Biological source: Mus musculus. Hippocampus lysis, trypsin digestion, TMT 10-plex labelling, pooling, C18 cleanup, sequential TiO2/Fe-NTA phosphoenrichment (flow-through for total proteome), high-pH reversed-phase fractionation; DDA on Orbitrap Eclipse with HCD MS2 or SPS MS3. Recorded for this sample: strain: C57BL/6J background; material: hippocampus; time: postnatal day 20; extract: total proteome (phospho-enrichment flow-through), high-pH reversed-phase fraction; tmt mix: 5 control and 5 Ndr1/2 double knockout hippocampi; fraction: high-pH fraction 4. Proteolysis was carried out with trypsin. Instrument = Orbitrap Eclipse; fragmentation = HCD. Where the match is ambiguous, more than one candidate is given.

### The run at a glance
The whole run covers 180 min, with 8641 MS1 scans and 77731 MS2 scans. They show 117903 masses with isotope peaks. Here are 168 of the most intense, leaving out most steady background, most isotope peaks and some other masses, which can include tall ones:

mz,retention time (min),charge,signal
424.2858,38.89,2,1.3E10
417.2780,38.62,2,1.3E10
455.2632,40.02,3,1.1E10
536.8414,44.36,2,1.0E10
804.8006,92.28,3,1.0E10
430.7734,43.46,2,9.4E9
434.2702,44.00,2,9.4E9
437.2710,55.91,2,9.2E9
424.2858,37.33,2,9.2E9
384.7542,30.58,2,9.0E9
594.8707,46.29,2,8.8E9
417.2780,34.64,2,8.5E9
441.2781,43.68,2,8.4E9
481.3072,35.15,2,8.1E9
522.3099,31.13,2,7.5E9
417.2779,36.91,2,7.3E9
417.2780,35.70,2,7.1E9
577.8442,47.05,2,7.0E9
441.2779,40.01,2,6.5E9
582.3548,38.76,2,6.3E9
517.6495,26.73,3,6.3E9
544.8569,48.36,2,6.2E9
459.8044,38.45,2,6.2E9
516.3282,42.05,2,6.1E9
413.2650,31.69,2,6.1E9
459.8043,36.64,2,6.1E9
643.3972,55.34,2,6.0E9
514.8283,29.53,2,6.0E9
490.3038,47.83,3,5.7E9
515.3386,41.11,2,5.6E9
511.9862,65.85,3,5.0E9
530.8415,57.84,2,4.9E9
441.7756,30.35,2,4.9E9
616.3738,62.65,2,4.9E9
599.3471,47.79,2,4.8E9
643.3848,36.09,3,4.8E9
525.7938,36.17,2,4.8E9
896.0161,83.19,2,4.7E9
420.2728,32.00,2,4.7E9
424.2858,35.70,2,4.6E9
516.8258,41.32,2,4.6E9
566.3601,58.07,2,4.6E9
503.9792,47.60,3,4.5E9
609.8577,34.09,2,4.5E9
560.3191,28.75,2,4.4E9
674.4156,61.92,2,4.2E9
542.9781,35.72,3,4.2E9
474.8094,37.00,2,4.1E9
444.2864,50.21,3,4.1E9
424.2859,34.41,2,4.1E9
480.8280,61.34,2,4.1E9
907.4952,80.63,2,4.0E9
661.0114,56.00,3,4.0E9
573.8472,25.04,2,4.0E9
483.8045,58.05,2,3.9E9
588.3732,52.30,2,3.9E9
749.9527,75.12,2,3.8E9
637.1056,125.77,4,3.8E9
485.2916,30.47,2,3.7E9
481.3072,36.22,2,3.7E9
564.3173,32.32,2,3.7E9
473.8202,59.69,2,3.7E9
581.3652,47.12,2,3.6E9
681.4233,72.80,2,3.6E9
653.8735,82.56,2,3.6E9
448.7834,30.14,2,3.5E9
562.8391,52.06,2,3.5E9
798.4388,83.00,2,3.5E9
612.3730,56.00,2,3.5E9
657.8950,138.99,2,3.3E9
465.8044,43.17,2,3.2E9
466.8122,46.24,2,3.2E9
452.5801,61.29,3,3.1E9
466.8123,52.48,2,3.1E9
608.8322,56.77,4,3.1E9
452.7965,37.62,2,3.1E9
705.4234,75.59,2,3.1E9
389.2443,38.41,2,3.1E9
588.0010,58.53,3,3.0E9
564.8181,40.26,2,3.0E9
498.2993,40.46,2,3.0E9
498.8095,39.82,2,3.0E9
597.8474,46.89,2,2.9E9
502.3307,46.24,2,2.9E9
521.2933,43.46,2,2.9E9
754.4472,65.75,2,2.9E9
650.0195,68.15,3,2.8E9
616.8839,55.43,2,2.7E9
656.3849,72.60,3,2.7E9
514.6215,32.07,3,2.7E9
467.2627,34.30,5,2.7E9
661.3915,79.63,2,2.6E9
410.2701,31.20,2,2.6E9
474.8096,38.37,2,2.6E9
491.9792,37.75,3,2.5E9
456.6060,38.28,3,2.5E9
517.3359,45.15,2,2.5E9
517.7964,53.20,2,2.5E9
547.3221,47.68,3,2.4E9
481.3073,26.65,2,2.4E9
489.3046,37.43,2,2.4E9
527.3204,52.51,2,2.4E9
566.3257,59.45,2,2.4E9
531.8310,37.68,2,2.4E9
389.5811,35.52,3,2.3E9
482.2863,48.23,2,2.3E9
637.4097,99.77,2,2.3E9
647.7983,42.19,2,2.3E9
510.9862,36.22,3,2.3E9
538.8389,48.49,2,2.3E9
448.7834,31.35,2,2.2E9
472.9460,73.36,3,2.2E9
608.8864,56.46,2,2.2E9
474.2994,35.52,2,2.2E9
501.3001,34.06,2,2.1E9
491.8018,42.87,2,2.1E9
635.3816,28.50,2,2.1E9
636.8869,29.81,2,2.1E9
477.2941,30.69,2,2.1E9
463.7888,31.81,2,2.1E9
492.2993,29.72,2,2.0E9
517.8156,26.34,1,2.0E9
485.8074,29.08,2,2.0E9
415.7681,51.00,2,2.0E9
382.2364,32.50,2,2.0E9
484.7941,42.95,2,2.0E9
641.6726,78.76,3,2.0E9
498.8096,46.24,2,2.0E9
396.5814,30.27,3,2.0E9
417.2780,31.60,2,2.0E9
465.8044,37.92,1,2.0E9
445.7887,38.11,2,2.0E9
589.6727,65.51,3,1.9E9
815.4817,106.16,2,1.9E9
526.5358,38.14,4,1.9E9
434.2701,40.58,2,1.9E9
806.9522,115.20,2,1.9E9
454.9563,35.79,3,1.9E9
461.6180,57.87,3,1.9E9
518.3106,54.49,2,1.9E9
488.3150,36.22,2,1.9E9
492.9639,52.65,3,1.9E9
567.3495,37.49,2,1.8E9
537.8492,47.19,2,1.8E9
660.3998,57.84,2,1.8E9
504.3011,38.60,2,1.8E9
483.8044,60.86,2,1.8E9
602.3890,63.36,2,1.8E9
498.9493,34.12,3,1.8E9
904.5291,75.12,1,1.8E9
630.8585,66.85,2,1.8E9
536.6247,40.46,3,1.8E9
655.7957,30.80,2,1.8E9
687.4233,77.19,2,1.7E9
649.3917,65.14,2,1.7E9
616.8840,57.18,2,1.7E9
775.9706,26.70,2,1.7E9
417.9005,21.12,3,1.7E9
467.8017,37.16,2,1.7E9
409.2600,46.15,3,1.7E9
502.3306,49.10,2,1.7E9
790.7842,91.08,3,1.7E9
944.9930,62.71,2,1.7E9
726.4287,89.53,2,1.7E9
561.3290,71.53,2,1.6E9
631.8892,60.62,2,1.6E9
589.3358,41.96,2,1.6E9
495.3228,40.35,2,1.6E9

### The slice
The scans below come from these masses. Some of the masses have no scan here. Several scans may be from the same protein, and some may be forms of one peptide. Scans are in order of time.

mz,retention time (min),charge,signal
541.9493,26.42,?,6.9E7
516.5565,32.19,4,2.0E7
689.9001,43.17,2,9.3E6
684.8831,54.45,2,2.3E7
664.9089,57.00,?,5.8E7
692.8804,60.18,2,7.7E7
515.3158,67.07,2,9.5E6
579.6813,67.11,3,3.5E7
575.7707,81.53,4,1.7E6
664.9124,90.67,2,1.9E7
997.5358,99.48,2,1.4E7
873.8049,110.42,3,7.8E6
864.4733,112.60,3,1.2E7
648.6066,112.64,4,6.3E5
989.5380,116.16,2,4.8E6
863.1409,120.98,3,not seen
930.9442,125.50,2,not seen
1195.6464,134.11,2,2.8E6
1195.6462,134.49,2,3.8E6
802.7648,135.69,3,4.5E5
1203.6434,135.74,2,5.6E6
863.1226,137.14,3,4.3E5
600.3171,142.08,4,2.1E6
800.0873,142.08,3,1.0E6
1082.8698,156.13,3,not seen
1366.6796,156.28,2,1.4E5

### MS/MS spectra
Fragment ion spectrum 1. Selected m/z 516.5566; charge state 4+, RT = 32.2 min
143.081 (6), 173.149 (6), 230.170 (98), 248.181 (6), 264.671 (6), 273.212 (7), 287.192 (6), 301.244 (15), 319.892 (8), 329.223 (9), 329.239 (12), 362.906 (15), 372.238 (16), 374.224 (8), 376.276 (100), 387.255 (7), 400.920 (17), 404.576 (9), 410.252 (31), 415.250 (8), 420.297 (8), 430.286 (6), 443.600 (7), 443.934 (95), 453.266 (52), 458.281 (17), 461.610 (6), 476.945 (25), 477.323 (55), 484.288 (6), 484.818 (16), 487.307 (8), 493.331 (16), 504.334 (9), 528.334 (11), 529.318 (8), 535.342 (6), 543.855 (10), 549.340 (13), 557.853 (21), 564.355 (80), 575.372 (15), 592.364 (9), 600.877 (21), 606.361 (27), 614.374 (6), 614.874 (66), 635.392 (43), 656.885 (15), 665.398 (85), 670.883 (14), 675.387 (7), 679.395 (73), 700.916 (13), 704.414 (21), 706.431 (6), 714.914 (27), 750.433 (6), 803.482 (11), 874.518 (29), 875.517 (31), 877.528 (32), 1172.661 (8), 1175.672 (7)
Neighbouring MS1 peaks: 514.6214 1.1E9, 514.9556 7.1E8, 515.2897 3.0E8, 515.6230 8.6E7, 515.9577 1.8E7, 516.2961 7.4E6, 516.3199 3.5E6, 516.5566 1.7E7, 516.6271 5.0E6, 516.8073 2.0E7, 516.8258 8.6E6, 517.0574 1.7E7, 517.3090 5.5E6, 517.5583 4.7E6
Call: (+229.16)-RK(+229.16)LEENEAASTK(+229.16) (99%)
Peak annotations: y1 = 376.276 | y2 = 477.323 | y3 = 564.355 | y4 = 635.392 | y5 = 706.431 | b4^2 = 493.331 | b4^3 = 329.223 | b5^2 = 557.853 | b5^3 = 372.238 | b6^2 = 614.874 | b6^3 = 410.252 | b7^2 = 679.395 | b7^3 = 453.266 | b8^2 = 714.914 | b8^3 = 476.945 | b9^2 = 750.433 | b3-NH3^2 = 420.297 | b4-NH3^2 = 484.818 | b5-NH3^2 = 549.340 | b6-NH3^2 = 606.361 | b7-NH3^2 = 670.883 | int. AA = 143.081 | intact tag = 230.170

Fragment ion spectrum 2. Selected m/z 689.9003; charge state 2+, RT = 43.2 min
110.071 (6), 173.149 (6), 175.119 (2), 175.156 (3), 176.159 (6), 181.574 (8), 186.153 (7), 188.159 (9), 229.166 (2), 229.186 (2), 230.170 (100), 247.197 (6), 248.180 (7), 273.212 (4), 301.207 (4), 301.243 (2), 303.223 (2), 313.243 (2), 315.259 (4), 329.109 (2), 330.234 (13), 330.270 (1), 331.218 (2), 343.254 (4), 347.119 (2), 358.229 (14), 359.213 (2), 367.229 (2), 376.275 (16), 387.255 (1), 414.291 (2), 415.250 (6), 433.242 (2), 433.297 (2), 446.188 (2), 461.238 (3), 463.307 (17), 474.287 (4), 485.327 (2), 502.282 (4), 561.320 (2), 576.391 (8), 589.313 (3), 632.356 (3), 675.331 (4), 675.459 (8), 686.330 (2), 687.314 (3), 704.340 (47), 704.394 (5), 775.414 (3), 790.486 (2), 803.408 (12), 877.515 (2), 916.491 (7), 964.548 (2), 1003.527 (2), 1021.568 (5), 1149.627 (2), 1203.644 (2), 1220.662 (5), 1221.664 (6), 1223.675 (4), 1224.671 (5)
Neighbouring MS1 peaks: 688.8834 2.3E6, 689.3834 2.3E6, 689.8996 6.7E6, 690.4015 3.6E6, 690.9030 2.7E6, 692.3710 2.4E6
Call: (+229.16)-QGSSDVISK(+229.16) (99%)
Peak annotations: y1 = 376.275 | y2 = 463.307 | y3 = 576.391 | y4 = 675.459 | y5 = 790.486 | y6 = 877.515 | y7 = 964.548 | y8 = 1021.568 | b1 = 358.229 | b2 = 415.250 | b3 = 502.282 | b4 = 589.313 | b5 = 704.340 | b6 = 803.408 | b7 = 916.491 | b8 = 1003.527 | b5-H2O = 686.330 | b5-NH3 = 687.314 | a1 = 330.234 | a2 = 387.255 | a3 = 474.287 | a4 = 561.320 | a6 = 775.414 | int. GSSD = 347.119 | intact tag = 230.170

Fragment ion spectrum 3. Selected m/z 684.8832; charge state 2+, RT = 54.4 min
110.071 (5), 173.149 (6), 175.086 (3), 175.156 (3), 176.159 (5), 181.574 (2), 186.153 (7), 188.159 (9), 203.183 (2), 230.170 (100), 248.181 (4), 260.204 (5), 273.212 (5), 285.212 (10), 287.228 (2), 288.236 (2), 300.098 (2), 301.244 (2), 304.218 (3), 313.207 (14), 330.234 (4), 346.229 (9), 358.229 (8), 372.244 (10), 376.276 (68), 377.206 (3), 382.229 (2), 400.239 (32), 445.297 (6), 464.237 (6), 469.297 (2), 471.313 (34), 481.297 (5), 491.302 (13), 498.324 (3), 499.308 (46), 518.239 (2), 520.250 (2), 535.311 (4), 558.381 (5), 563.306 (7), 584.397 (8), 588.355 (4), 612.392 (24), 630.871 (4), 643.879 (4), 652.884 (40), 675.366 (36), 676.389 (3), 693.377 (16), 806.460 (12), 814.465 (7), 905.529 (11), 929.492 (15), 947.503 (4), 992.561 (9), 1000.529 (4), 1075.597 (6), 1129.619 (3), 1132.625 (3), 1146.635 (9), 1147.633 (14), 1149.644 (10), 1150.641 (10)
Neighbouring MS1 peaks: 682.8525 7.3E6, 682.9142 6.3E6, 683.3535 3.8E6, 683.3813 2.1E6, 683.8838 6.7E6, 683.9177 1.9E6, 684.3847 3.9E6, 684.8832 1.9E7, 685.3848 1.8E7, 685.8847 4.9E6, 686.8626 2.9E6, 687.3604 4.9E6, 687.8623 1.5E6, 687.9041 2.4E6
Call: (+229.16)-M(+15.99)SVIW(+15.99)DK(+229.16) (90%)
Peak annotations: y1 = 376.276 | y2 = 491.302 | y3 = 693.377 | y4 = 806.460 | y5 = 905.529 | y6 = 992.561 | b1 = 377.206 | b2 = 464.237 | b3 = 563.306 | b4 = 676.389 | y3-H2O = 675.366 | b2-CH4SO = 400.239 | b3-CH4SO = 499.308 | b4-CH4SO = 612.392 | b5-CH4SO = 814.465 | b6-CH4SO = 929.492 | a3 = 535.311 | parent-CH4SO^2 = 652.884 | intact tag = 230.170

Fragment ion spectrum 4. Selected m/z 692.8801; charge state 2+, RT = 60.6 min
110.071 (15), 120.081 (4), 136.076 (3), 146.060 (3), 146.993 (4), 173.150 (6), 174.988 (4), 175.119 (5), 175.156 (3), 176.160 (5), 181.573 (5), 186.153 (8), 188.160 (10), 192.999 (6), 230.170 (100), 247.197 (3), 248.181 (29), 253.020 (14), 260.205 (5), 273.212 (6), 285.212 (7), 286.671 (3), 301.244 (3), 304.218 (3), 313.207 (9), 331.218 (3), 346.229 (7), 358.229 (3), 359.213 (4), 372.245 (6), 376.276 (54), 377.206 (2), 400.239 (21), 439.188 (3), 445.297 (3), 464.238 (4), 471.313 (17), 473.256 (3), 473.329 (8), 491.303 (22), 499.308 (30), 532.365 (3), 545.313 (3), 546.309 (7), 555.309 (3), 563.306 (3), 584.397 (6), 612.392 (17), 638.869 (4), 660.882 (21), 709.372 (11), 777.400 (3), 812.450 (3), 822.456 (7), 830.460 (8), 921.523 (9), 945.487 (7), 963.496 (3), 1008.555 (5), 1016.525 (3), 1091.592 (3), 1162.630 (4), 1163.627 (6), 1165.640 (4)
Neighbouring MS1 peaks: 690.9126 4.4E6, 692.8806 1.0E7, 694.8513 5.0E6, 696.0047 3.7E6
Compared with scan 3, the neutral mass is about 15.99 Da heavier. Shared peaks include scan 3's b1, b2, b3, y1 and y2. Moved by the same mass: scan 3's y3 to 709.372, y4 to 822.456, y5 to 921.523, y6 to 1008.555.
Call: (+229.16)-M(+15.99)SVIW(+31.99)DK(+229.16) (90%)
Peak annotations: y1 = 376.276 | y2 = 491.303 | y3 = 709.372 | y4 = 822.456 | y5 = 921.523 | y6 = 1008.555 | b1 = 377.206 | b2 = 464.238 | b3 = 563.306 | b2-CH4SO = 400.239 | b3-CH4SO = 499.308 | b4-CH4SO = 612.392 | b5-CH4SO = 830.460 | b6-CH4SO = 945.487 | parent-CH4SO^2 = 660.882 | intact tag = 230.170

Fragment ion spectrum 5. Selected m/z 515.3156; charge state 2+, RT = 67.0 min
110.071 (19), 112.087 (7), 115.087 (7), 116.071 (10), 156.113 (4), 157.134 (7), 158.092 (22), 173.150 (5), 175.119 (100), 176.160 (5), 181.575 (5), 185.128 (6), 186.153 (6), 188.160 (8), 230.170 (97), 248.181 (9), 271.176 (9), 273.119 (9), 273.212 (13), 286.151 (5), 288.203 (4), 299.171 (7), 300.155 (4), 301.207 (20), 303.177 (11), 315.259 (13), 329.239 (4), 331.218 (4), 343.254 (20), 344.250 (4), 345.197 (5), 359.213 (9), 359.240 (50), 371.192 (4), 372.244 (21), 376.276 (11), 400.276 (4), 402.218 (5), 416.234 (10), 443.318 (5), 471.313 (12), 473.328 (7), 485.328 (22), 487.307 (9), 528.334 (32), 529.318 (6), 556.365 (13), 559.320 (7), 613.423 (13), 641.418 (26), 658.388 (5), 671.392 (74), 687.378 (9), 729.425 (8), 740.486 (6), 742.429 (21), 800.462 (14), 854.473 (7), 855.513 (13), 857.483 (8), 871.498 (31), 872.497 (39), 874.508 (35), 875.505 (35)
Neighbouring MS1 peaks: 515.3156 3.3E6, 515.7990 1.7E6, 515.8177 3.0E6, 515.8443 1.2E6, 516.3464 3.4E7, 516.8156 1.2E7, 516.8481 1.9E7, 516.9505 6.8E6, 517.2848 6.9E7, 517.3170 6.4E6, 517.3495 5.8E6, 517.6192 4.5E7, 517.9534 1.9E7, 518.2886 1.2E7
Call: (+229.16)-AALADALR (99%)
Peak annotations: y1 = 175.119 | y2 = 288.203 | y3 = 359.240 | y6 = 658.388 | y7 = 729.425 | b1 = 301.207 | b2 = 372.244 | b3 = 485.328 | b4 = 556.365 | b5 = 671.392 | b6 = 742.429 | b7 = 855.513 | y1-NH3 = 158.092 | y2-NH3 = 271.176 | a1 = 273.212 | a2 = 344.250 | int. LAD = 300.155 | int. ALAD = 371.192 | imm. R-NH3 = 112.087 | intact tag = 230.170

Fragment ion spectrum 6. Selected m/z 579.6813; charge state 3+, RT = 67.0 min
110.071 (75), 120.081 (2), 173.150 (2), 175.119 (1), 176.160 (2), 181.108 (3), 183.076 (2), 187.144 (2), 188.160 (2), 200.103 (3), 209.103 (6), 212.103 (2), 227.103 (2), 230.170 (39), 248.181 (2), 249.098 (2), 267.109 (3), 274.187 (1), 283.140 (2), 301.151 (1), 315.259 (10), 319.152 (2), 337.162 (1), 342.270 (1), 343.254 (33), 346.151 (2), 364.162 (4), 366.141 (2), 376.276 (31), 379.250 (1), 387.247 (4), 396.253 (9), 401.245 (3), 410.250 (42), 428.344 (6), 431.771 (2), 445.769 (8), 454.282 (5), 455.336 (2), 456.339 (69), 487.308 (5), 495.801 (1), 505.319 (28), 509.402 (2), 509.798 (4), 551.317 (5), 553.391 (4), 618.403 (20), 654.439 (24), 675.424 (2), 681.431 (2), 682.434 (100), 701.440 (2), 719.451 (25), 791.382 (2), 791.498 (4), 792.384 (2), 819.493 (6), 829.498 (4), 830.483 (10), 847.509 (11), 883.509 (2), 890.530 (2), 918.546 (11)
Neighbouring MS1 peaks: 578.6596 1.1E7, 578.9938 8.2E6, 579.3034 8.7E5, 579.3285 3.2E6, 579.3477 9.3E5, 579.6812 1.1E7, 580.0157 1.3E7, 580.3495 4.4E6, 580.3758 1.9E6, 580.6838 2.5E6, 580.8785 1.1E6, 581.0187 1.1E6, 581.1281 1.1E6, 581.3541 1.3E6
Call: (+229.16)-LLPEHAQTLEK(+229.16) (99%)
Peak annotations: y1 = 376.276 | y2 = 505.319 | y3 = 618.403 | y4 = 719.451 | y5 = 847.509 | y6 = 918.546 | b1 = 343.254 | b2 = 456.339 | b3 = 553.391 | b4 = 682.434 | b5 = 819.493 | b5^2 = 410.250 | b6 = 890.530 | b6^2 = 445.769 | b7^2 = 509.798 | y2-H2O = 487.308 | y4-H2O = 701.440 | y5-H2O = 829.498 | y5-NH3 = 830.483 | b5-H2O^2 = 401.245 | b8-H2O^2 = 551.317 | a1 = 315.259 | a2 = 428.344 | a4 = 654.439 | a5 = 791.498 | int. HA-CO = 181.108 | int. AQ = 200.103 | int. HA = 209.103 | int. PE = 227.103 | int. EH-H2O = 249.098 | int. EH = 267.109 | int. AQT-H2O = 283.140 | int. AQT = 301.151 | int. HAQ = 337.162 | int. PEH-H2O = 346.151 | int. PEH = 364.162 | imm. H = 110.071 | intact tag = 230.170

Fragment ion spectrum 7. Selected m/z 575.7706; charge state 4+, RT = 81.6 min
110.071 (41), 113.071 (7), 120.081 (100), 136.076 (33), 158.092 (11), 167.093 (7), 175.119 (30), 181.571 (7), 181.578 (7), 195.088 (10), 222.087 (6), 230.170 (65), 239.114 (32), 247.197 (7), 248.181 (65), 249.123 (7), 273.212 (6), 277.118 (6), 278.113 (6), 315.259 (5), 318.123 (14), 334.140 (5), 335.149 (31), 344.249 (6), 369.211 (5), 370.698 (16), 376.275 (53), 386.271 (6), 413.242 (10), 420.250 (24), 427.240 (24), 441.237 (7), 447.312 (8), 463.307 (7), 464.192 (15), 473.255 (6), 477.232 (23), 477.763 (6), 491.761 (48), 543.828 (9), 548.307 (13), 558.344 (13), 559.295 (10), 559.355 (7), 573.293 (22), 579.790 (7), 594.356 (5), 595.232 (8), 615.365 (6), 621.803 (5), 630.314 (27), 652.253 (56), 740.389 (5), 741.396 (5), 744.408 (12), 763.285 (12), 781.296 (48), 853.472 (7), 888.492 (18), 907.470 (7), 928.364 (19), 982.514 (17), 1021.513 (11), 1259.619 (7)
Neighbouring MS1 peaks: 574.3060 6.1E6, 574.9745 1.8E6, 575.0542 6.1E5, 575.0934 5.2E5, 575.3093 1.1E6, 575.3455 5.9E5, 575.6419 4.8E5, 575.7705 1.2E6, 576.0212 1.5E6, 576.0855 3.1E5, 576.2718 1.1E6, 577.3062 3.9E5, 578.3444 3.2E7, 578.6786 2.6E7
Call: (+229.16)-THNSALEYNIFEGMEC(+57.02)R (99%)
Peak annotations: y1 = 175.119 | y2 = 335.149 | y3 = 464.192 | y4 = 595.232 | y5 = 652.253 | y6 = 781.296 | y7 = 928.364 | b5 = 740.389 | b5^2 = 370.698 | b6 = 853.472 | b6^2 = 427.240 | b7 = 982.514 | b7^2 = 491.761 | b8^2 = 573.293 | b9 = 1259.619 | b9^2 = 630.314 | y1-NH3 = 158.092 | y2-NH3 = 318.123 | y6-H2O = 763.285 | b9-NH3^2 = 621.803 | int. FE-CO = 249.123 | int. FE = 277.118 | int. YN = 278.113 | int. FEG = 334.140 | int. ALEY = 477.232 | imm. H = 110.071 | imm. F = 120.081 | imm. Y = 136.076 | intact tag = 230.170

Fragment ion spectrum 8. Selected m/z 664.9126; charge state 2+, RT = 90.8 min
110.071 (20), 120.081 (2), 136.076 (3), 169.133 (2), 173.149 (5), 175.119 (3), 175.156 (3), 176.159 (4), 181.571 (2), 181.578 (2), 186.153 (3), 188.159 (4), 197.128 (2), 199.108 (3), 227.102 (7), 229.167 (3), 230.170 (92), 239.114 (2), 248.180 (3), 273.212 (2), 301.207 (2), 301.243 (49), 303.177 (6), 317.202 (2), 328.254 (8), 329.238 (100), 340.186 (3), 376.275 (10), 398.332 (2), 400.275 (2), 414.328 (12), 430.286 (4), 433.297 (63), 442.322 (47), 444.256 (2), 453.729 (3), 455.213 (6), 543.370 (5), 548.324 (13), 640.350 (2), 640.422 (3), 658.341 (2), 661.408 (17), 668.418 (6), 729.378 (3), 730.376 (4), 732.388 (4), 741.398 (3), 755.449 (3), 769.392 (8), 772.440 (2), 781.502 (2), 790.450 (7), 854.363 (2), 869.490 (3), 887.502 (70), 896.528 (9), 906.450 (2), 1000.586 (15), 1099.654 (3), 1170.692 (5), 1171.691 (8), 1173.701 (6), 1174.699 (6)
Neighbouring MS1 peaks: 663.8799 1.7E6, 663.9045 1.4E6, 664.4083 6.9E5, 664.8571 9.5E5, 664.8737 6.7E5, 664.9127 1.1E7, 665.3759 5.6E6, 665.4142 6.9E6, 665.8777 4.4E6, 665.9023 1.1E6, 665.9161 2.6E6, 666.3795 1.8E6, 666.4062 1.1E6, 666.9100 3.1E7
Call: (+229.16)-VITPDTPK(+229.16) (75%) / none of these (25%)
Peak annotations: y1 = 376.275 | y6 = 887.502 | y6^2 = 444.256 | y7 = 1000.586 | b1 = 329.238 | b2 = 442.322 | b3 = 543.370 | b4 = 640.422 | b5 = 755.449 | y6-H2O = 869.490 | a1 = 301.243 | a2 = 414.328 | int. TP = 199.108 | intact tag = 230.170

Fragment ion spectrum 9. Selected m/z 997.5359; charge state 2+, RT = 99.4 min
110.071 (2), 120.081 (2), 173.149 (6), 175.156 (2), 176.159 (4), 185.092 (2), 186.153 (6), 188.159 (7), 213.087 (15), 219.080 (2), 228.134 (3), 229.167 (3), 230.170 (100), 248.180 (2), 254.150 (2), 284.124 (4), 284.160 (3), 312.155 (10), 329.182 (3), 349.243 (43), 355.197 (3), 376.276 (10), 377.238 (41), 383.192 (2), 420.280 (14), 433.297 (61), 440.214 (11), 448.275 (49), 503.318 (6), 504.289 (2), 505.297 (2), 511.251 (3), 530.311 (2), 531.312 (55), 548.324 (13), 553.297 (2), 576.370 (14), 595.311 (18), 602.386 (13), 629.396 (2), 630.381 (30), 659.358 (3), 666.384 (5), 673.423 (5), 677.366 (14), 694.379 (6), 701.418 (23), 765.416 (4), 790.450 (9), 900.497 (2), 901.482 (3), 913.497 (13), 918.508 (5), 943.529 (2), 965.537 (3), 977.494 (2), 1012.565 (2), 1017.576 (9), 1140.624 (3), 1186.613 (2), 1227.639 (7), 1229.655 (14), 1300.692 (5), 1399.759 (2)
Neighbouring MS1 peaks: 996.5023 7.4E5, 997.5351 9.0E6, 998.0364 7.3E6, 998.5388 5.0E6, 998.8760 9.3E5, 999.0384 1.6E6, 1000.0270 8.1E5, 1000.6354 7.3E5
Call: (+229.16)-FAM(+15.99)VAPDVQIEDGK(+229.16) (99%)
Peak annotations: y1 = 376.276 | y2 = 433.297 | y3 = 548.324 | y4 = 677.366 | y5 = 790.450 | y6 = 918.508 | y7 = 1017.576 | y9 = 1229.655 | y10 = 1300.692 | y11 = 1399.759 | b1 = 377.238 | b2 = 448.275 | b3 = 595.311 | b4 = 694.379 | b5 = 765.416 | b7 = 977.494 | y3-H2O = 530.311 | y4-H2O = 659.358 | y6-H2O = 900.497 | y6-NH3 = 901.482 | b3-CH4SO = 531.312 | b4-CH4SO = 630.381 | b5-CH4SO = 701.418 | b7-CH4SO = 913.497 | b8-CH4SO = 1012.565 | b9-CH4SO = 1140.624 | b9-H2O = 1186.613 | a1 = 349.243 | a2 = 420.280 | a4 = 666.384 | parent-CH4SO^2 = 965.537 | int. PD-CO = 185.092 | int. PD = 213.087 | int. AM(+15.99) = 219.080 | int. VQ = 228.134 | int. APD = 284.124 | int. PDV = 312.155 | int. VAPD = 383.192 | int. PDVQ = 440.214 | int. PDVQI = 553.297 | imm. F = 120.081 | intact tag = 230.170

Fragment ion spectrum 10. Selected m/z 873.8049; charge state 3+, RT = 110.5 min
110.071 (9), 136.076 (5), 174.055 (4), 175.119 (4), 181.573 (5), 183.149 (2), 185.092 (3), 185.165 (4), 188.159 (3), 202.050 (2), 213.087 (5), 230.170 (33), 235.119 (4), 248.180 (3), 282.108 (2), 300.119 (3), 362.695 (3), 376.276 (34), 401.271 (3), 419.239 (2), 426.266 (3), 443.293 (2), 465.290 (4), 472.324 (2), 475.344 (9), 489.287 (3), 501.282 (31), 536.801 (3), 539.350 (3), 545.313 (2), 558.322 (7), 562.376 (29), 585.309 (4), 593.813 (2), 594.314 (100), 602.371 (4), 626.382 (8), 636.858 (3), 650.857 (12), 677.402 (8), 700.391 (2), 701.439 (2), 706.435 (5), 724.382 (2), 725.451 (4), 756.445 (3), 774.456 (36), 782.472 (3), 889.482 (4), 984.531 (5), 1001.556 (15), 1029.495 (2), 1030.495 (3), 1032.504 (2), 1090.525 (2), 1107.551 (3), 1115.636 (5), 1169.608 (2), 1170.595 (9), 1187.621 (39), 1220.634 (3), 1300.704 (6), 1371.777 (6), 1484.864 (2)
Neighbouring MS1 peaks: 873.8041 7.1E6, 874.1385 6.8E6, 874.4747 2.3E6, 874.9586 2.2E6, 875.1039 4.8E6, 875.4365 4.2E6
Call: (+229.16)-GRISVGSDADLVIW(+31.99)DPDSVK(+229.16) (90%)
Peak annotations: y1 = 376.276 | y2 = 475.344 | y3 = 562.376 | y4 = 677.402 | y5 = 774.456 | y6 = 889.482 | y7 = 1107.551 | y8 = 1220.634 | b2 = 443.293 | b8 = 1001.556 | b8^2 = 501.282 | b9^2 = 536.801 | b10 = 1187.621 | b10^2 = 594.314 | b11 = 1300.704 | b11^2 = 650.857 | b12^2 = 700.391 | y5-H2O = 756.445 | y7-NH3 = 1090.525 | b2-NH3 = 426.266 | b3-NH3 = 539.350 | b4-NH3 = 626.382 | b5-NH3 = 725.451 | b6-NH3 = 782.472 | b8-NH3 = 984.531 | b10-H2O = 1169.608 | b10-NH3 = 1170.595 | b10-H2O^2 = 585.309 | int. DP-CO = 185.092 | int. DP = 213.087 | int. PDS-H2O = 282.108 | int. PDS = 300.119 | intact tag = 230.170

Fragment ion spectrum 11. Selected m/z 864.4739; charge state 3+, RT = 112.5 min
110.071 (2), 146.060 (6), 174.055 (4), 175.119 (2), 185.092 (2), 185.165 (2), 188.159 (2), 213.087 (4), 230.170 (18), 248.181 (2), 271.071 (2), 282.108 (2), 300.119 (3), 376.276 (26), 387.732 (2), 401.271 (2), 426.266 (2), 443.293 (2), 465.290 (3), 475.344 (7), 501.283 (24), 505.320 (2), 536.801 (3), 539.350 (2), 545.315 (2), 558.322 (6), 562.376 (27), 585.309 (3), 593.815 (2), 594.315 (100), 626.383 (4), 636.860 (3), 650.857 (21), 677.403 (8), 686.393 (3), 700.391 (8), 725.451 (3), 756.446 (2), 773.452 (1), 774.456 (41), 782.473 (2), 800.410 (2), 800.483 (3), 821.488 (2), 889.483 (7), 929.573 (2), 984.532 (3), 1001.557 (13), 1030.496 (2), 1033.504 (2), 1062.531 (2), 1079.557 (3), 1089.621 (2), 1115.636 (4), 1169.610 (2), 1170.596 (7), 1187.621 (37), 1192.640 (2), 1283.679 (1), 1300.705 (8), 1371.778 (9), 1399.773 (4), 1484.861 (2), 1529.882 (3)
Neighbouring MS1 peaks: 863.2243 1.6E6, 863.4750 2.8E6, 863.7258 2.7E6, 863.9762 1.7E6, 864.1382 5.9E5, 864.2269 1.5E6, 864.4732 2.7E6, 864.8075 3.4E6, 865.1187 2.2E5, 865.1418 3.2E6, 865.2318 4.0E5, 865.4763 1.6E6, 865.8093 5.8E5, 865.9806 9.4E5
Against scan 10, the neutral mass is about 27.99 Da lighter. The peaks in common include scan 10's b11^2, b12^2, y1, y2, y3, y4, y5 and y6. Shifted by that mass: scan 10's y7 to 1079.557, y8 to 1192.640.
Call: (+229.16)-GRISVGSDADLVIW(+3.99)DPDSVK(+229.16) (90%)
Peak annotations: y1 = 376.276 | y2 = 475.344 | y3 = 562.376 | y4 = 677.403 | y5 = 774.456 | y5^2 = 387.732 | y6 = 889.483 | y7 = 1079.557 | y8 = 1192.640 | b2 = 443.293 | b8 = 1001.557 | b8^2 = 501.283 | b9^2 = 536.801 | b10 = 1187.621 | b10^2 = 594.315 | b11 = 1300.705 | b11^2 = 650.857 | b12 = 1399.773 | b12^2 = 700.391 | y5-H2O = 756.446 | y7-NH3 = 1062.531 | b2-NH3 = 426.266 | b3-NH3 = 539.350 | b4-NH3 = 626.383 | b5-NH3 = 725.451 | b6-NH3 = 782.473 | b8-NH3 = 984.532 | b10-H2O = 1169.610 | b10-NH3 = 1170.596 | b10-H2O^2 = 585.309 | b11-NH3 = 1283.679 | a12 = 1371.778 | int. DP-CO = 185.092 | int. DP = 213.087 | int. PDS-H2O = 282.108 | int. PDS = 300.119 | intact tag = 230.170

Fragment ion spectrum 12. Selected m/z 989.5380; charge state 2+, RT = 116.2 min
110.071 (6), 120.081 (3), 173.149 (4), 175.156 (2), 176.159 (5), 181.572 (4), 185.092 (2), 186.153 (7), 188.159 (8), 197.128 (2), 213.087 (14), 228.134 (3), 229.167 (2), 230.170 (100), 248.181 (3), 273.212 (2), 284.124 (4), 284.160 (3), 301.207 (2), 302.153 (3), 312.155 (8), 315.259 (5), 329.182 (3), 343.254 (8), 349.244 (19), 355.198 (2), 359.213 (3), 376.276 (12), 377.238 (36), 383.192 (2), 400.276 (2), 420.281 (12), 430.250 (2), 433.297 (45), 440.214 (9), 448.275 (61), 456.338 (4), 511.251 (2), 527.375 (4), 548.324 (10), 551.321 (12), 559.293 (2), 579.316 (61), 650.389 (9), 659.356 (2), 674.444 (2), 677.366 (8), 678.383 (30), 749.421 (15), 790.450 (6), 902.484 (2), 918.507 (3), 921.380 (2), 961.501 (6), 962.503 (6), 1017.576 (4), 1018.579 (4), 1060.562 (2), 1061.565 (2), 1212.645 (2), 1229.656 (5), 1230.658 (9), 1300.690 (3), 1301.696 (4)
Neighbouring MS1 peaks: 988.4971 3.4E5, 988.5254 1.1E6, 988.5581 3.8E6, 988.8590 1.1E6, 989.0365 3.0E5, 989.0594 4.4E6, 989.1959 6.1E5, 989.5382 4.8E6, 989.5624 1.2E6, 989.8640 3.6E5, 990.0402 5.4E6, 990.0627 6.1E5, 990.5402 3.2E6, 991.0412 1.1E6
Relative to scan 9, the neutral mass is about 16.00 Da lighter. Shared peaks include that scan's y2, y3, y4, y5, y6, y7, y9 and y10. Shifted by that mass: that scan's b3 to 579.316, b4 to 678.383, b5 to 749.421, b7 to 961.501.
Call: (+229.16)-FAMVAPDVQIEDGK(+229.16) (99%)
Peak annotations: y1 = 376.276 | y2 = 433.297 | y3 = 548.324 | y4 = 677.366 | y5 = 790.450 | y6 = 918.507 | y7 = 1017.576 | y9 = 1229.656 | y10 = 1300.690 | b1 = 377.238 | b2 = 448.275 | b3 = 579.316 | b4 = 678.383 | b5 = 749.421 | b7 = 961.501 | b8 = 1060.562 | y4-H2O = 659.356 | a1 = 349.244 | a2 = 420.281 | a3 = 551.321 | a4 = 650.389 | int. PD-CO = 185.092 | int. PD = 213.087 | int. VQ = 228.134 | int. APD = 284.124 | int. AMV = 302.153 | int. PDV = 312.155 | int. VAPD = 383.192 | int. PDVQ = 440.214 | imm. F = 120.081 | intact tag = 230.170 | b7+i = 962.503 | y7+i = 1018.579 | b8+i = 1061.565 | y10+i = 1301.696

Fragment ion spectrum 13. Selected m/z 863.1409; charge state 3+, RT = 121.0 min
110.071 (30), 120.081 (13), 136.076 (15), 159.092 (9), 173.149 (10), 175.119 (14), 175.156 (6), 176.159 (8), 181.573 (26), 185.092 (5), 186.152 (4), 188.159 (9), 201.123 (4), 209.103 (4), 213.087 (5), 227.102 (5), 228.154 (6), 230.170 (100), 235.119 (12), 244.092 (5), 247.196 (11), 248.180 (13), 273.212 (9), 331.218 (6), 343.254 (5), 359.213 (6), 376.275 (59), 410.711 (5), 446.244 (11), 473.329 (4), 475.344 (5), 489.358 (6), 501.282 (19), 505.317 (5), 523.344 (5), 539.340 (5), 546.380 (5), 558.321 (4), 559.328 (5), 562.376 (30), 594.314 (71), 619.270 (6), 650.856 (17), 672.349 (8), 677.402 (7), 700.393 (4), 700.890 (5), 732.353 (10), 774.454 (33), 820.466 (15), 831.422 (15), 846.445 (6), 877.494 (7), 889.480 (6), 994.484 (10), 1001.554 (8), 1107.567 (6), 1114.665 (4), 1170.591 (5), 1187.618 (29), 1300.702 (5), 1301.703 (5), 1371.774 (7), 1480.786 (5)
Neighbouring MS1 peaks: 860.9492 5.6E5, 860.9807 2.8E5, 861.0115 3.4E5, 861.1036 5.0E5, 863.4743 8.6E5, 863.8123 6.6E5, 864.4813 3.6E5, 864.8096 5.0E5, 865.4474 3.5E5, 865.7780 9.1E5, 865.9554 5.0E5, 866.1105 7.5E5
Against scan 11, the neutral mass is about 4.00 Da lighter. The peaks in common include that scan's b11^2, b12^2, y1, y2, y3, y4, y5 and y6.
Call: (+229.16)-GRISVGSDADLVIWDPDSVK(+229.16) (99%)
Peak annotations: y1 = 376.275 | y2 = 475.344 | y3 = 562.376 | y4 = 677.402 | y5 = 774.454 | y6 = 889.480 | b8 = 1001.554 | b8^2 = 501.282 | b10 = 1187.618 | b10^2 = 594.314 | b11 = 1300.702 | b11^2 = 650.856 | b12^2 = 700.393 | b10-NH3 = 1170.591 | imm. W = 159.092 | intact tag = 230.170 | b12^2+i = 700.890 | b11+i = 1301.703

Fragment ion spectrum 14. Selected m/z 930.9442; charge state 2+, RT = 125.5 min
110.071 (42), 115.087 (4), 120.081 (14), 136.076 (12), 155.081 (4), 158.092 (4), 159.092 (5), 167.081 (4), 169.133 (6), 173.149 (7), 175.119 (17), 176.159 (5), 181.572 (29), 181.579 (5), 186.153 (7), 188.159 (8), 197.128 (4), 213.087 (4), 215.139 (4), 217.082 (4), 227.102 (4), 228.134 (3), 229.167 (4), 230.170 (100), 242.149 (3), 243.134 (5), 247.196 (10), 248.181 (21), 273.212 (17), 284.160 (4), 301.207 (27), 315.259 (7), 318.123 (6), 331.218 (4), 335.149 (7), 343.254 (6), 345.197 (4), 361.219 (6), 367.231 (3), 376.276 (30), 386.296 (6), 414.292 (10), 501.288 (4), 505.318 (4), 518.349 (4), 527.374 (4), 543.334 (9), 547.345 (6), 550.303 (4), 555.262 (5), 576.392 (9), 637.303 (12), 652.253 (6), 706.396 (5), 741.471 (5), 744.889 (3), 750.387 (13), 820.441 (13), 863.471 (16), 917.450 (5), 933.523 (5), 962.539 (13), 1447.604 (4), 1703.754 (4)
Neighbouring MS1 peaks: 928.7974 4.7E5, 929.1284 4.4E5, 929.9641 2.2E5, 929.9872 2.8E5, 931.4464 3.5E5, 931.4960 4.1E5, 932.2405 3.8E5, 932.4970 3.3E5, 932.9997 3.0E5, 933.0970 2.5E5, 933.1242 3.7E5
Relative to scan 7, the neutral mass is about 439.18 Da lighter. Shared peaks include scan 7's y1, y2 and y5. Moved by the same mass: scan 7's b5 to 301.207 (b1 here), b6 to 414.292 (b2 here), b7 to 543.334 (b3 here), b9 to 820.441 (b5 here).
Call: (+229.16)-ALEYNIFEGMEC(+57.02)R (99%)
Peak annotations: y1 = 175.119 | y2 = 335.149 | y5 = 652.253 | y11 = 1447.604 | b1 = 301.207 | b2 = 414.292 | b3 = 543.334 | b4 = 706.396 | b5 = 820.441 | b6 = 933.523 | y1-NH3 = 158.092 | y2-NH3 = 318.123 | a1 = 273.212 | a2 = 386.296 | imm. F = 120.081 | imm. Y = 136.076 | intact tag = 230.170

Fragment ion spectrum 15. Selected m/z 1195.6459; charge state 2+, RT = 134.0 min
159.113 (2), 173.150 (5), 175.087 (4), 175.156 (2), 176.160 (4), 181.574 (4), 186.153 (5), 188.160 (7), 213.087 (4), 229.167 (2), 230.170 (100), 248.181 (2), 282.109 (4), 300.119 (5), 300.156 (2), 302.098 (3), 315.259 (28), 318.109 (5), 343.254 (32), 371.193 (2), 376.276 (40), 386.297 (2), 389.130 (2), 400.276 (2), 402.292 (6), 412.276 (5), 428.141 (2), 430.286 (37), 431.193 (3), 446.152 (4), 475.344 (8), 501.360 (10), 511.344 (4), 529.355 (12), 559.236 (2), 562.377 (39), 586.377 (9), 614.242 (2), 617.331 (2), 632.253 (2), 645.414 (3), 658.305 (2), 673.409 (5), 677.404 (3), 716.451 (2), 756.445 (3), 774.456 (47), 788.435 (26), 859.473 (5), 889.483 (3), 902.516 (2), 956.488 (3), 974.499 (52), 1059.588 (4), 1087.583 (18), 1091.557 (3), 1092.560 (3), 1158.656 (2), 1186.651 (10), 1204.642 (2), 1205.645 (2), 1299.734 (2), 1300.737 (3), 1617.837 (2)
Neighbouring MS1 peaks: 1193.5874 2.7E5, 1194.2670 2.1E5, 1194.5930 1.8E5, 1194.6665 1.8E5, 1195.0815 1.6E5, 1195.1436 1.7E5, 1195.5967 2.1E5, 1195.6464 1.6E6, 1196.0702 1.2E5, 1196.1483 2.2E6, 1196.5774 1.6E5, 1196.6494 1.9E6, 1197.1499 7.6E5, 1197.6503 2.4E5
Relative to scan 13, the neutral mass is about 197.12 Da lighter. Recurring here: that scan's y1, y2, y3, y4, y5 and y6.
Call: (+229.16)-ISVGSDADLVIW(+15.99)DPDSVK(+229.16) (90%)
Peak annotations: y1 = 376.276 | y2 = 475.344 | y3 = 562.377 | y4 = 677.404 | y5 = 774.456 | y6 = 889.483 | y7 = 1091.557 | y8 = 1204.642 | b1 = 343.254 | b2 = 430.286 | b3 = 529.355 | b4 = 586.377 | b5 = 673.409 | b6 = 788.435 | b7 = 859.473 | b8 = 974.499 | b9 = 1087.583 | b10 = 1186.651 | b11 = 1299.734 | y5-H2O = 756.445 | b2-H2O = 412.276 | b3-H2O = 511.344 | b8-H2O = 956.488 | a1 = 315.259 | a2 = 402.292 | a3 = 501.360 | a5 = 645.414 | a9 = 1059.588 | a10 = 1158.656 | int. DP = 213.087 | int. PDS-H2O = 282.109 | int. PDS = 300.119 | int. ADL = 300.156 | int. DAD = 302.098 | int. W(+15.99)D = 318.109 | int. SDAD = 389.130 | int. IW(+15.99)D = 431.193 | intact tag = 230.170 | y7+i = 1092.560 | y8+i = 1205.645 | b11+i = 1300.737

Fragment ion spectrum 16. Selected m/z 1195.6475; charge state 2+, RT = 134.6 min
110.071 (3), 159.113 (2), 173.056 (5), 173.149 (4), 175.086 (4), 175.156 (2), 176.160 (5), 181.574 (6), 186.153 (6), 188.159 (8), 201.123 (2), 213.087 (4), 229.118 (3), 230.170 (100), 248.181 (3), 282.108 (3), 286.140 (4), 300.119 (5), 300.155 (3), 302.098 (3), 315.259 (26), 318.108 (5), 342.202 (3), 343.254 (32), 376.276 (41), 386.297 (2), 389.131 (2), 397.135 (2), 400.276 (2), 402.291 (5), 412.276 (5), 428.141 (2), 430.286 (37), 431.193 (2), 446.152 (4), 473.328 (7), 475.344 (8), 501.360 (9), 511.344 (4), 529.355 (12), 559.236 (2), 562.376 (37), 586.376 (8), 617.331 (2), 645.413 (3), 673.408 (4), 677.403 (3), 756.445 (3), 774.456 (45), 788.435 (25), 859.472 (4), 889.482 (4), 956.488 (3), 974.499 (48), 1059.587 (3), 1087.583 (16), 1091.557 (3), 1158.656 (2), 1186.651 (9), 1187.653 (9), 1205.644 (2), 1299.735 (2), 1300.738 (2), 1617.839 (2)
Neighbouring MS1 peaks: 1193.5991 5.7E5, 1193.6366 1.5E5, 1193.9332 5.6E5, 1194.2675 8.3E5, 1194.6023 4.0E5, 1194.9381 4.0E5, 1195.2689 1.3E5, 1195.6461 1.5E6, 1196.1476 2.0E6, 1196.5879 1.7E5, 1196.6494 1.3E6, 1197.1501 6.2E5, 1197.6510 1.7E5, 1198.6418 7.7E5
Same precursor as scan 15. Shared peaks include scan 15's b11, y1, y2, y3, y4, y5, y6 and y7.
Call: (+229.16)-ISVGSDADLVIW(+15.99)DPDSVK(+229.16) (90%)
Peak annotations: y1 = 376.276 | y2 = 475.344 | y3 = 562.376 | y4 = 677.403 | y5 = 774.456 | y6 = 889.482 | y7 = 1091.557 | b1 = 343.254 | b2 = 430.286 | b3 = 529.355 | b4 = 586.376 | b5 = 673.408 | b6 = 788.435 | b7 = 859.472 | b8 = 974.499 | b9 = 1087.583 | b10 = 1186.651 | b11 = 1299.735 | y5-H2O = 756.445 | b2-H2O = 412.276 | b3-H2O = 511.344 | b8-H2O = 956.488 | a1 = 315.259 | a2 = 402.291 | a3 = 501.360 | a5 = 645.413 | a9 = 1059.587 | a10 = 1158.656 | int. DL-CO = 201.123 | int. DP = 213.087 | int. DL = 229.118 | int. PDS-H2O = 282.108 | int. PDS = 300.119 | int. ADL = 300.155 | int. DAD = 302.098 | int. W(+15.99)D = 318.108 | int. SDAD = 389.131 | int. IW(+15.99)D = 431.193 | intact tag = 230.170 | b10+i = 1187.653 | b11+i = 1300.738

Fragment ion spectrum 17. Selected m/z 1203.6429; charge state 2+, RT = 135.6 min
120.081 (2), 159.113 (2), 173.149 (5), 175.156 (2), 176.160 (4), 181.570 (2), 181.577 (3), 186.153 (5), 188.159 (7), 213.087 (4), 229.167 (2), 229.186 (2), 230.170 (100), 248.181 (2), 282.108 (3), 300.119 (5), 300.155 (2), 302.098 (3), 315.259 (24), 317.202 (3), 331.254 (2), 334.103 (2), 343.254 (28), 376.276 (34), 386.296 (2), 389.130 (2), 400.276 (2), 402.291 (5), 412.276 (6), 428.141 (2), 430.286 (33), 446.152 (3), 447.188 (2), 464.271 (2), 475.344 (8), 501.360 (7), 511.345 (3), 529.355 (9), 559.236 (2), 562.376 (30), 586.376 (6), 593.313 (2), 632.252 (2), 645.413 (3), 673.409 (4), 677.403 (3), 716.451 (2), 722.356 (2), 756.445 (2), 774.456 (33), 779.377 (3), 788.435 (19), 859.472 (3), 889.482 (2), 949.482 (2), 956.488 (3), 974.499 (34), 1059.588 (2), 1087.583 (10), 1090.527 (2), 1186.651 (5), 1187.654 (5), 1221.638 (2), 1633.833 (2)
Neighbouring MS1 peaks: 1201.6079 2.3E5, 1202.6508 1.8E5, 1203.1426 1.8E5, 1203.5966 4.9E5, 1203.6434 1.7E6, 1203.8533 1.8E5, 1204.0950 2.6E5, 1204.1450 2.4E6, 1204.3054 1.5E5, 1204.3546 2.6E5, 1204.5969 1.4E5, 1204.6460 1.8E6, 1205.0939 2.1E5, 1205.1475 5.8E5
Against scan 10, the neutral mass is about 213.12 Da lighter. Shared peaks include scan 10's y1, y2, y3, y4, y5 and y6. Shifted by that mass: scan 10's b8 to 788.435 (b6 here), b10 to 974.499 (b8 here), b11 to 1087.583 (b9 here).
Call: (+229.16)-ISVGSDADLVIW(+31.99)DPDSVK(+229.16) (90%)
Peak annotations: y1 = 376.276 | y2 = 475.344 | y3 = 562.376 | y4 = 677.403 | y5 = 774.456 | y6 = 889.482 | b1 = 343.254 | b2 = 430.286 | b3 = 529.355 | b4 = 586.376 | b5 = 673.409 | b6 = 788.435 | b7 = 859.472 | b8 = 974.499 | b9 = 1087.583 | b10 = 1186.651 | y5-H2O = 756.445 | y7-NH3 = 1090.527 | b2-H2O = 412.276 | b3-H2O = 511.345 | b8-H2O = 956.488 | a1 = 315.259 | a2 = 402.291 | a3 = 501.360 | a5 = 645.413 | a9 = 1059.588 | int. DP = 213.087 | int. PDS-H2O = 282.108 | int. PDS = 300.119 | int. ADL = 300.155 | int. DAD = 302.098 | int. W(+31.99)D = 334.103 | int. SDAD = 389.130 | int. IW(+31.99)D = 447.188 | intact tag = 230.170 | b10+i = 1187.654

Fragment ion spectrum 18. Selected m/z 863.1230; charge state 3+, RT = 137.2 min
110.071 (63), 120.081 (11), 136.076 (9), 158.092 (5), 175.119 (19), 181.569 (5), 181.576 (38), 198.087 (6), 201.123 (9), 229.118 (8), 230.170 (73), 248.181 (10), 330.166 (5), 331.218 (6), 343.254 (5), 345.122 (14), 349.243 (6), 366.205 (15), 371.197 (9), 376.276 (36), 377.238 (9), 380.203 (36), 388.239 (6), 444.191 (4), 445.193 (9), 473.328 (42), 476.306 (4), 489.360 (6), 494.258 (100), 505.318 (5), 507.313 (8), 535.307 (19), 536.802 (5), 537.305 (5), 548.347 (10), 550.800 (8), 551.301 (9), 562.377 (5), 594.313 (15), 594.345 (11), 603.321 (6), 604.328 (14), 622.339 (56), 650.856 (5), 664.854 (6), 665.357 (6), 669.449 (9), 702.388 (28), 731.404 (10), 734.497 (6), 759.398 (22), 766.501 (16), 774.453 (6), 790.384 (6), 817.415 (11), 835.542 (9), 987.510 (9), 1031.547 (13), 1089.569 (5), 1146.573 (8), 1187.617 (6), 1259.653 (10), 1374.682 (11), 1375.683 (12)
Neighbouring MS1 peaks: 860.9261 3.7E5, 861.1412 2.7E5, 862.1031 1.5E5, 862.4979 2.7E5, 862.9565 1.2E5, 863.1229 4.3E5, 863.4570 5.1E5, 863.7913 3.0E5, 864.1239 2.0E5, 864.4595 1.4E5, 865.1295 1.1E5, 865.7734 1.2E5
Call: (+229.16)-TGFSHIDLIDLDTIDVSNLNR (99%)
Peak annotations: y1 = 175.119 | y5 = 603.321 | y6 = 702.388 | y7 = 817.415 | y9 = 1031.547 | y10 = 1146.573 | y11 = 1259.653 | y12 = 1374.682 | b1 = 331.218 | b2 = 388.239 | b3 = 535.307 | b4 = 622.339 | b5 = 759.398 | b5^2 = 380.203 | b7 = 987.510 | b7^2 = 494.258 | b8^2 = 550.800 | b10^2 = 664.854 | y1-NH3 = 158.092 | b4-H2O = 604.328 | b5-H2O^2 = 371.197 | a3 = 507.313 | a4 = 594.345 | a5 = 731.404 | int. ID-CO = 201.123 | int. ID = 229.118 | int. LDT = 330.166 | int. DLDT = 445.193 | imm. H = 110.071 | imm. F = 120.081 | intact tag = 230.170 | b8^2+i = 551.301 | b10^2+i = 665.357 | y12+i = 1375.683

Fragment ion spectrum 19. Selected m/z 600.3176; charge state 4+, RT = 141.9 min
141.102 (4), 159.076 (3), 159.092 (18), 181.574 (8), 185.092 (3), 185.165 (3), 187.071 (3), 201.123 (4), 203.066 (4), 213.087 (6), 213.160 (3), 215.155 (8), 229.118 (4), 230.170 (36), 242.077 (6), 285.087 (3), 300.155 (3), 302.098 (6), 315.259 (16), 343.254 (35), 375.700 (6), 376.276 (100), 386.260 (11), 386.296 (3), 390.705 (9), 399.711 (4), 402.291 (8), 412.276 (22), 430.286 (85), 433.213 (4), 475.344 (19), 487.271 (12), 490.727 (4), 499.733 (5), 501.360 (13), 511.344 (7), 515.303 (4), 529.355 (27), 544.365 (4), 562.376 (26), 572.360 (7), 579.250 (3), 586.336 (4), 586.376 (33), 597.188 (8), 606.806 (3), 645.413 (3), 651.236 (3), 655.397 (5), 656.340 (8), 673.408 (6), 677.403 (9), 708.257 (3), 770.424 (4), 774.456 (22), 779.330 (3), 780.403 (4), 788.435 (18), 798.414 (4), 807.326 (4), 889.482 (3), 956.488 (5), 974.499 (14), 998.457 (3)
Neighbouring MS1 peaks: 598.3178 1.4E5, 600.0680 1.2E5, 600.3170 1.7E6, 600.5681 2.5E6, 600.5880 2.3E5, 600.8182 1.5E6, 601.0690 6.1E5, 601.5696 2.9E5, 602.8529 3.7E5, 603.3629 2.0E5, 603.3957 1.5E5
Relative to scan 16, this peptide measures about 7.96 Da heavier. Recurring here: scan 16's b5, b6, b8, y1, y2, y3, y4 and y5.
Call: (+229.16)-ISVGSDADLVIWDPDSVK(+229.16) + an aluminium ion in place of three protons (+23.958 Da) (site open) (90%)
Peak annotations: y1 = 376.276 | y2 = 475.344 | y3 = 562.376 | y4 = 677.403 | y5 = 774.456 | y8^2 = 606.806 | y9^2 = 656.340 | b1 = 343.254 | b2 = 430.286 | b3 = 529.355 | b4 = 586.376 | b5 = 673.408 | b6 = 788.435 | b8 = 974.499 | y3-H2O = 544.365 | b2-H2O = 412.276 | b3-H2O = 511.344 | b5-H2O = 655.397 | b6-H2O = 770.424 | b8-H2O = 956.488 | a1 = 315.259 | a2 = 402.291 | a3 = 501.360 | a5 = 645.413 | int. DA-CO = 159.076 | int. PD-CO = 185.092 | int. LV-CO = 185.165 | int. DA = 187.071 | int. DL-CO = 201.123 | int. SD = 203.066 | int. PD = 213.087 | int. LV = 213.160 | int. DL = 229.118 | int. ADL = 300.155 | int. DAD = 302.098 | imm. W = 159.092 | intact tag = 230.170

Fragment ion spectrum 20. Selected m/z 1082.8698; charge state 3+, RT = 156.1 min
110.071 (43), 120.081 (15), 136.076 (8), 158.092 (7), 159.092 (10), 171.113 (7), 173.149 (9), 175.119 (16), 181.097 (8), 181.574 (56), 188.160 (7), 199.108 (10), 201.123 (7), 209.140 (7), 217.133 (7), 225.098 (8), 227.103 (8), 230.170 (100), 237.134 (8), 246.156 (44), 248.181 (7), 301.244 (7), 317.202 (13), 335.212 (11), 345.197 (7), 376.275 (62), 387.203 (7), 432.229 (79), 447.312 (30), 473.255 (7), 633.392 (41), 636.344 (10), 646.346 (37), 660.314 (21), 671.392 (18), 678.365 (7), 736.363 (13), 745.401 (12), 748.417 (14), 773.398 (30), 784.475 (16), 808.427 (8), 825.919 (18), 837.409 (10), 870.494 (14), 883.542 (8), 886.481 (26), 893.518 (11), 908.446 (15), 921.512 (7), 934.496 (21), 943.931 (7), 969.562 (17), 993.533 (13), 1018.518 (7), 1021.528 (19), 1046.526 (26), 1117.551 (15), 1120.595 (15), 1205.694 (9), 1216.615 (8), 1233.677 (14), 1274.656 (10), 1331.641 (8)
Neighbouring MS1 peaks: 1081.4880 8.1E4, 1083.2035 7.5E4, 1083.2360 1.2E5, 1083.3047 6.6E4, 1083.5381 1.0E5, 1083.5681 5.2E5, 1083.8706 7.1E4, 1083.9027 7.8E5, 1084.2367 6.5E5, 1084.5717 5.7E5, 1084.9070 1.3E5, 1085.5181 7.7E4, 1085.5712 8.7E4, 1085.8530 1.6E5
Call: (+229.16)-SN(+0.98)GGNLLC(+57.02)AVDESNDHVLSVWDWAK(+229.16) isolated at M+1 (90%)
Peak annotations: y1 = 376.275 | y2 = 447.312 | y3 = 633.392 | y4 = 748.417 | y5 = 934.496 | y7 = 1120.595 | y8 = 1233.677 | b1 = 317.202 | b2 = 432.229 | b5 = 660.314 | b6 = 773.398 | b7 = 886.481 | b9 = 1117.551 | b10 = 1216.615 | b11 = 1331.641 | a6 = 745.401 | int. AV = 171.113 | int. LS = 201.123 | int. HV-CO = 209.140 | int. HV = 237.134 | int. LLC(+57.02) = 387.203 | imm. H = 110.071 | imm. W = 159.092 | intact tag = 230.170

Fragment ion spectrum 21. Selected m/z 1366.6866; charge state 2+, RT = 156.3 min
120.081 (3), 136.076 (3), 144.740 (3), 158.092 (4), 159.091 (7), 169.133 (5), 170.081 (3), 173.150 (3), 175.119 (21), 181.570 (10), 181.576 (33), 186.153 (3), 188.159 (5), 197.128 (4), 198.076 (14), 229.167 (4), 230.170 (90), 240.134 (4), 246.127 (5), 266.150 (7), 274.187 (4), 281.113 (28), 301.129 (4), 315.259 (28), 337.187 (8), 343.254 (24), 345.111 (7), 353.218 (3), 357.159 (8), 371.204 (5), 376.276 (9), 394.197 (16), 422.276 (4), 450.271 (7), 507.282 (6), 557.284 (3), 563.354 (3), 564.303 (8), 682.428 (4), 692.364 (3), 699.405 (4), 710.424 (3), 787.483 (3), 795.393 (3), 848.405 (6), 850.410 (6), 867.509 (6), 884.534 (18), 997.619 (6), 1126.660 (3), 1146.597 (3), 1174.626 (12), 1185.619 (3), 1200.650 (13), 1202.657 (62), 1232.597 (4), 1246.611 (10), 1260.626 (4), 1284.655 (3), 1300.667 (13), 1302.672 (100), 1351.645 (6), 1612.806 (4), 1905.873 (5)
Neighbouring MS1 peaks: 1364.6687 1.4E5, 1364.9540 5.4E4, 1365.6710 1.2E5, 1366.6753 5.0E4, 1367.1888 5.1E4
Call: (+229.16)-IPVC(+57.02)IEDEC(+57.02)NM(+15.99)ELPPAALLFR (90%)
Peak annotations: y1 = 175.119 | y7 = 787.483 | y8 = 884.534 | y9 = 997.619 | y10 = 1126.660 | b1 = 343.254 | b4 = 699.405 | y1-NH3 = 158.092 | y8-NH3 = 867.509 | y14-CH4SO = 1612.806 | a1 = 315.259 | imm. F = 120.081 | intact tag = 230.170

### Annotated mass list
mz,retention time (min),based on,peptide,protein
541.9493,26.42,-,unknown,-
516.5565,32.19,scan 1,(+229.16)-RK(+229.16)LEENEAASTK(+229.16),Uba2
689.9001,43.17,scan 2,(+229.16)-QGSSDVISK(+229.16),Fam120c
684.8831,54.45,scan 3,(+229.16)-M(+15.99)SVIW(+15.99)DK(+229.16),Dpysl2 (or a close relative)
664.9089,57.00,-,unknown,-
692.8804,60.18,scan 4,(+229.16)-M(+15.99)SVIW(+31.99)DK(+229.16),Dpysl2 (or a close relative)
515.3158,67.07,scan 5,(+229.16)-AALADALR,Eml2
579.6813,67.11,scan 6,(+229.16)-LLPEHAQTLEK(+229.16),F8a1
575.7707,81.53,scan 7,(+229.16)-THNSALEYNIFEGMEC(+57.02)R,Dpysl2
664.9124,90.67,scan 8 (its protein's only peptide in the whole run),(+229.16)-VITPDTPK(+229.16) (uncertain),"Zcwpw1, if the peptide is right (rests on one peptide)"
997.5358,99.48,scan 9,(+229.16)-FAM(+15.99)VAPDVQIEDGK(+229.16),Uba2
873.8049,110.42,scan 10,(+229.16)-GRISVGSDADLVIW(+31.99)DPDSVK(+229.16),Dpysl2
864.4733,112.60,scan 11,(+229.16)-GRISVGSDADLVIW(+3.99)DPDSVK(+229.16),Dpysl2
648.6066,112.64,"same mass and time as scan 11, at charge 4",(+229.16)-GRISVGSDADLVIW(+3.99)DPDSVK(+229.16),Dpysl2
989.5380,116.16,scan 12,(+229.16)-FAMVAPDVQIEDGK(+229.16),Uba2
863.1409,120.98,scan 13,(+229.16)-GRISVGSDADLVIWDPDSVK(+229.16),Dpysl2
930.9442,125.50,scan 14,(+229.16)-ALEYNIFEGMEC(+57.02)R,Dpysl2
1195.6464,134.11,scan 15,(+229.16)-ISVGSDADLVIW(+15.99)DPDSVK(+229.16),Dpysl2
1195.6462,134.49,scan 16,(+229.16)-ISVGSDADLVIW(+15.99)DPDSVK(+229.16),Dpysl2
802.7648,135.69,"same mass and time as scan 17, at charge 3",(+229.16)-ISVGSDADLVIW(+31.99)DPDSVK(+229.16),Dpysl2
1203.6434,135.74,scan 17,(+229.16)-ISVGSDADLVIW(+31.99)DPDSVK(+229.16),Dpysl2
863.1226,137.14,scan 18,(+229.16)-TGFSHIDLIDLDTIDVSNLNR,Uba2
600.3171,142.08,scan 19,"(+229.16)-ISVGSDADLVIWDPDSVK(+229.16), carrying an aluminium ion in place of three protons (+23.958 Da) at an undetermined site",Dpysl2
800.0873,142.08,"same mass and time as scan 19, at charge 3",(+229.16)-ISVGSDADLVIWDPDSVK(+229.16) with an aluminium ion in place of three protons (+23.958 Da); the site is not settled,Dpysl2
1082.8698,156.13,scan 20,(+229.16)-SN(+0.98)GGNLLC(+57.02)AVDESNDHVLSVWDWAK(+229.16) isolated at M+1,Eml2 (or a close relative)
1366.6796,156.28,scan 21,(+229.16)-IPVC(+57.02)IEDEC(+57.02)NM(+15.99)ELPPAALLFR,Fam120c

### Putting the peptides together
- Scans 1, 9, 12 and 18: 3 peptides of SUMO-activating enzyme subunit 2 (Uba2, Q9Z1F9). These scans cover residues 39-59, 471-484 and 610-621 of its 638 residues.
- Scans 2 and 21: 2 peptides of Constitutive coactivator of PPAR-gamma-like protein 2 (Fam120c, Q8C3F2). These scans cover residues 630-650 and 1007-1015 of its 1091 residues.
- Scans 3, 4, 7, 10, 11, 13, 14, 15, 16, 17 and 19: 5 peptides of Dihydropyrimidinase-related protein 2 (Dpysl2, O08553). These scans cover residues 362-368, 399-418 and 424-440 of its 572 residues. 1 of the peptides could also come from a close relative.
- Scans 5 and 20: 2 peptides of Isoform 3 of Echinoderm microtubule-associated protein-like 2 (Eml2, Q7TNG5-3). These scans cover residues 84-91 and 362-386 of its 841 residues. 1 of the peptides could also come from a close relative.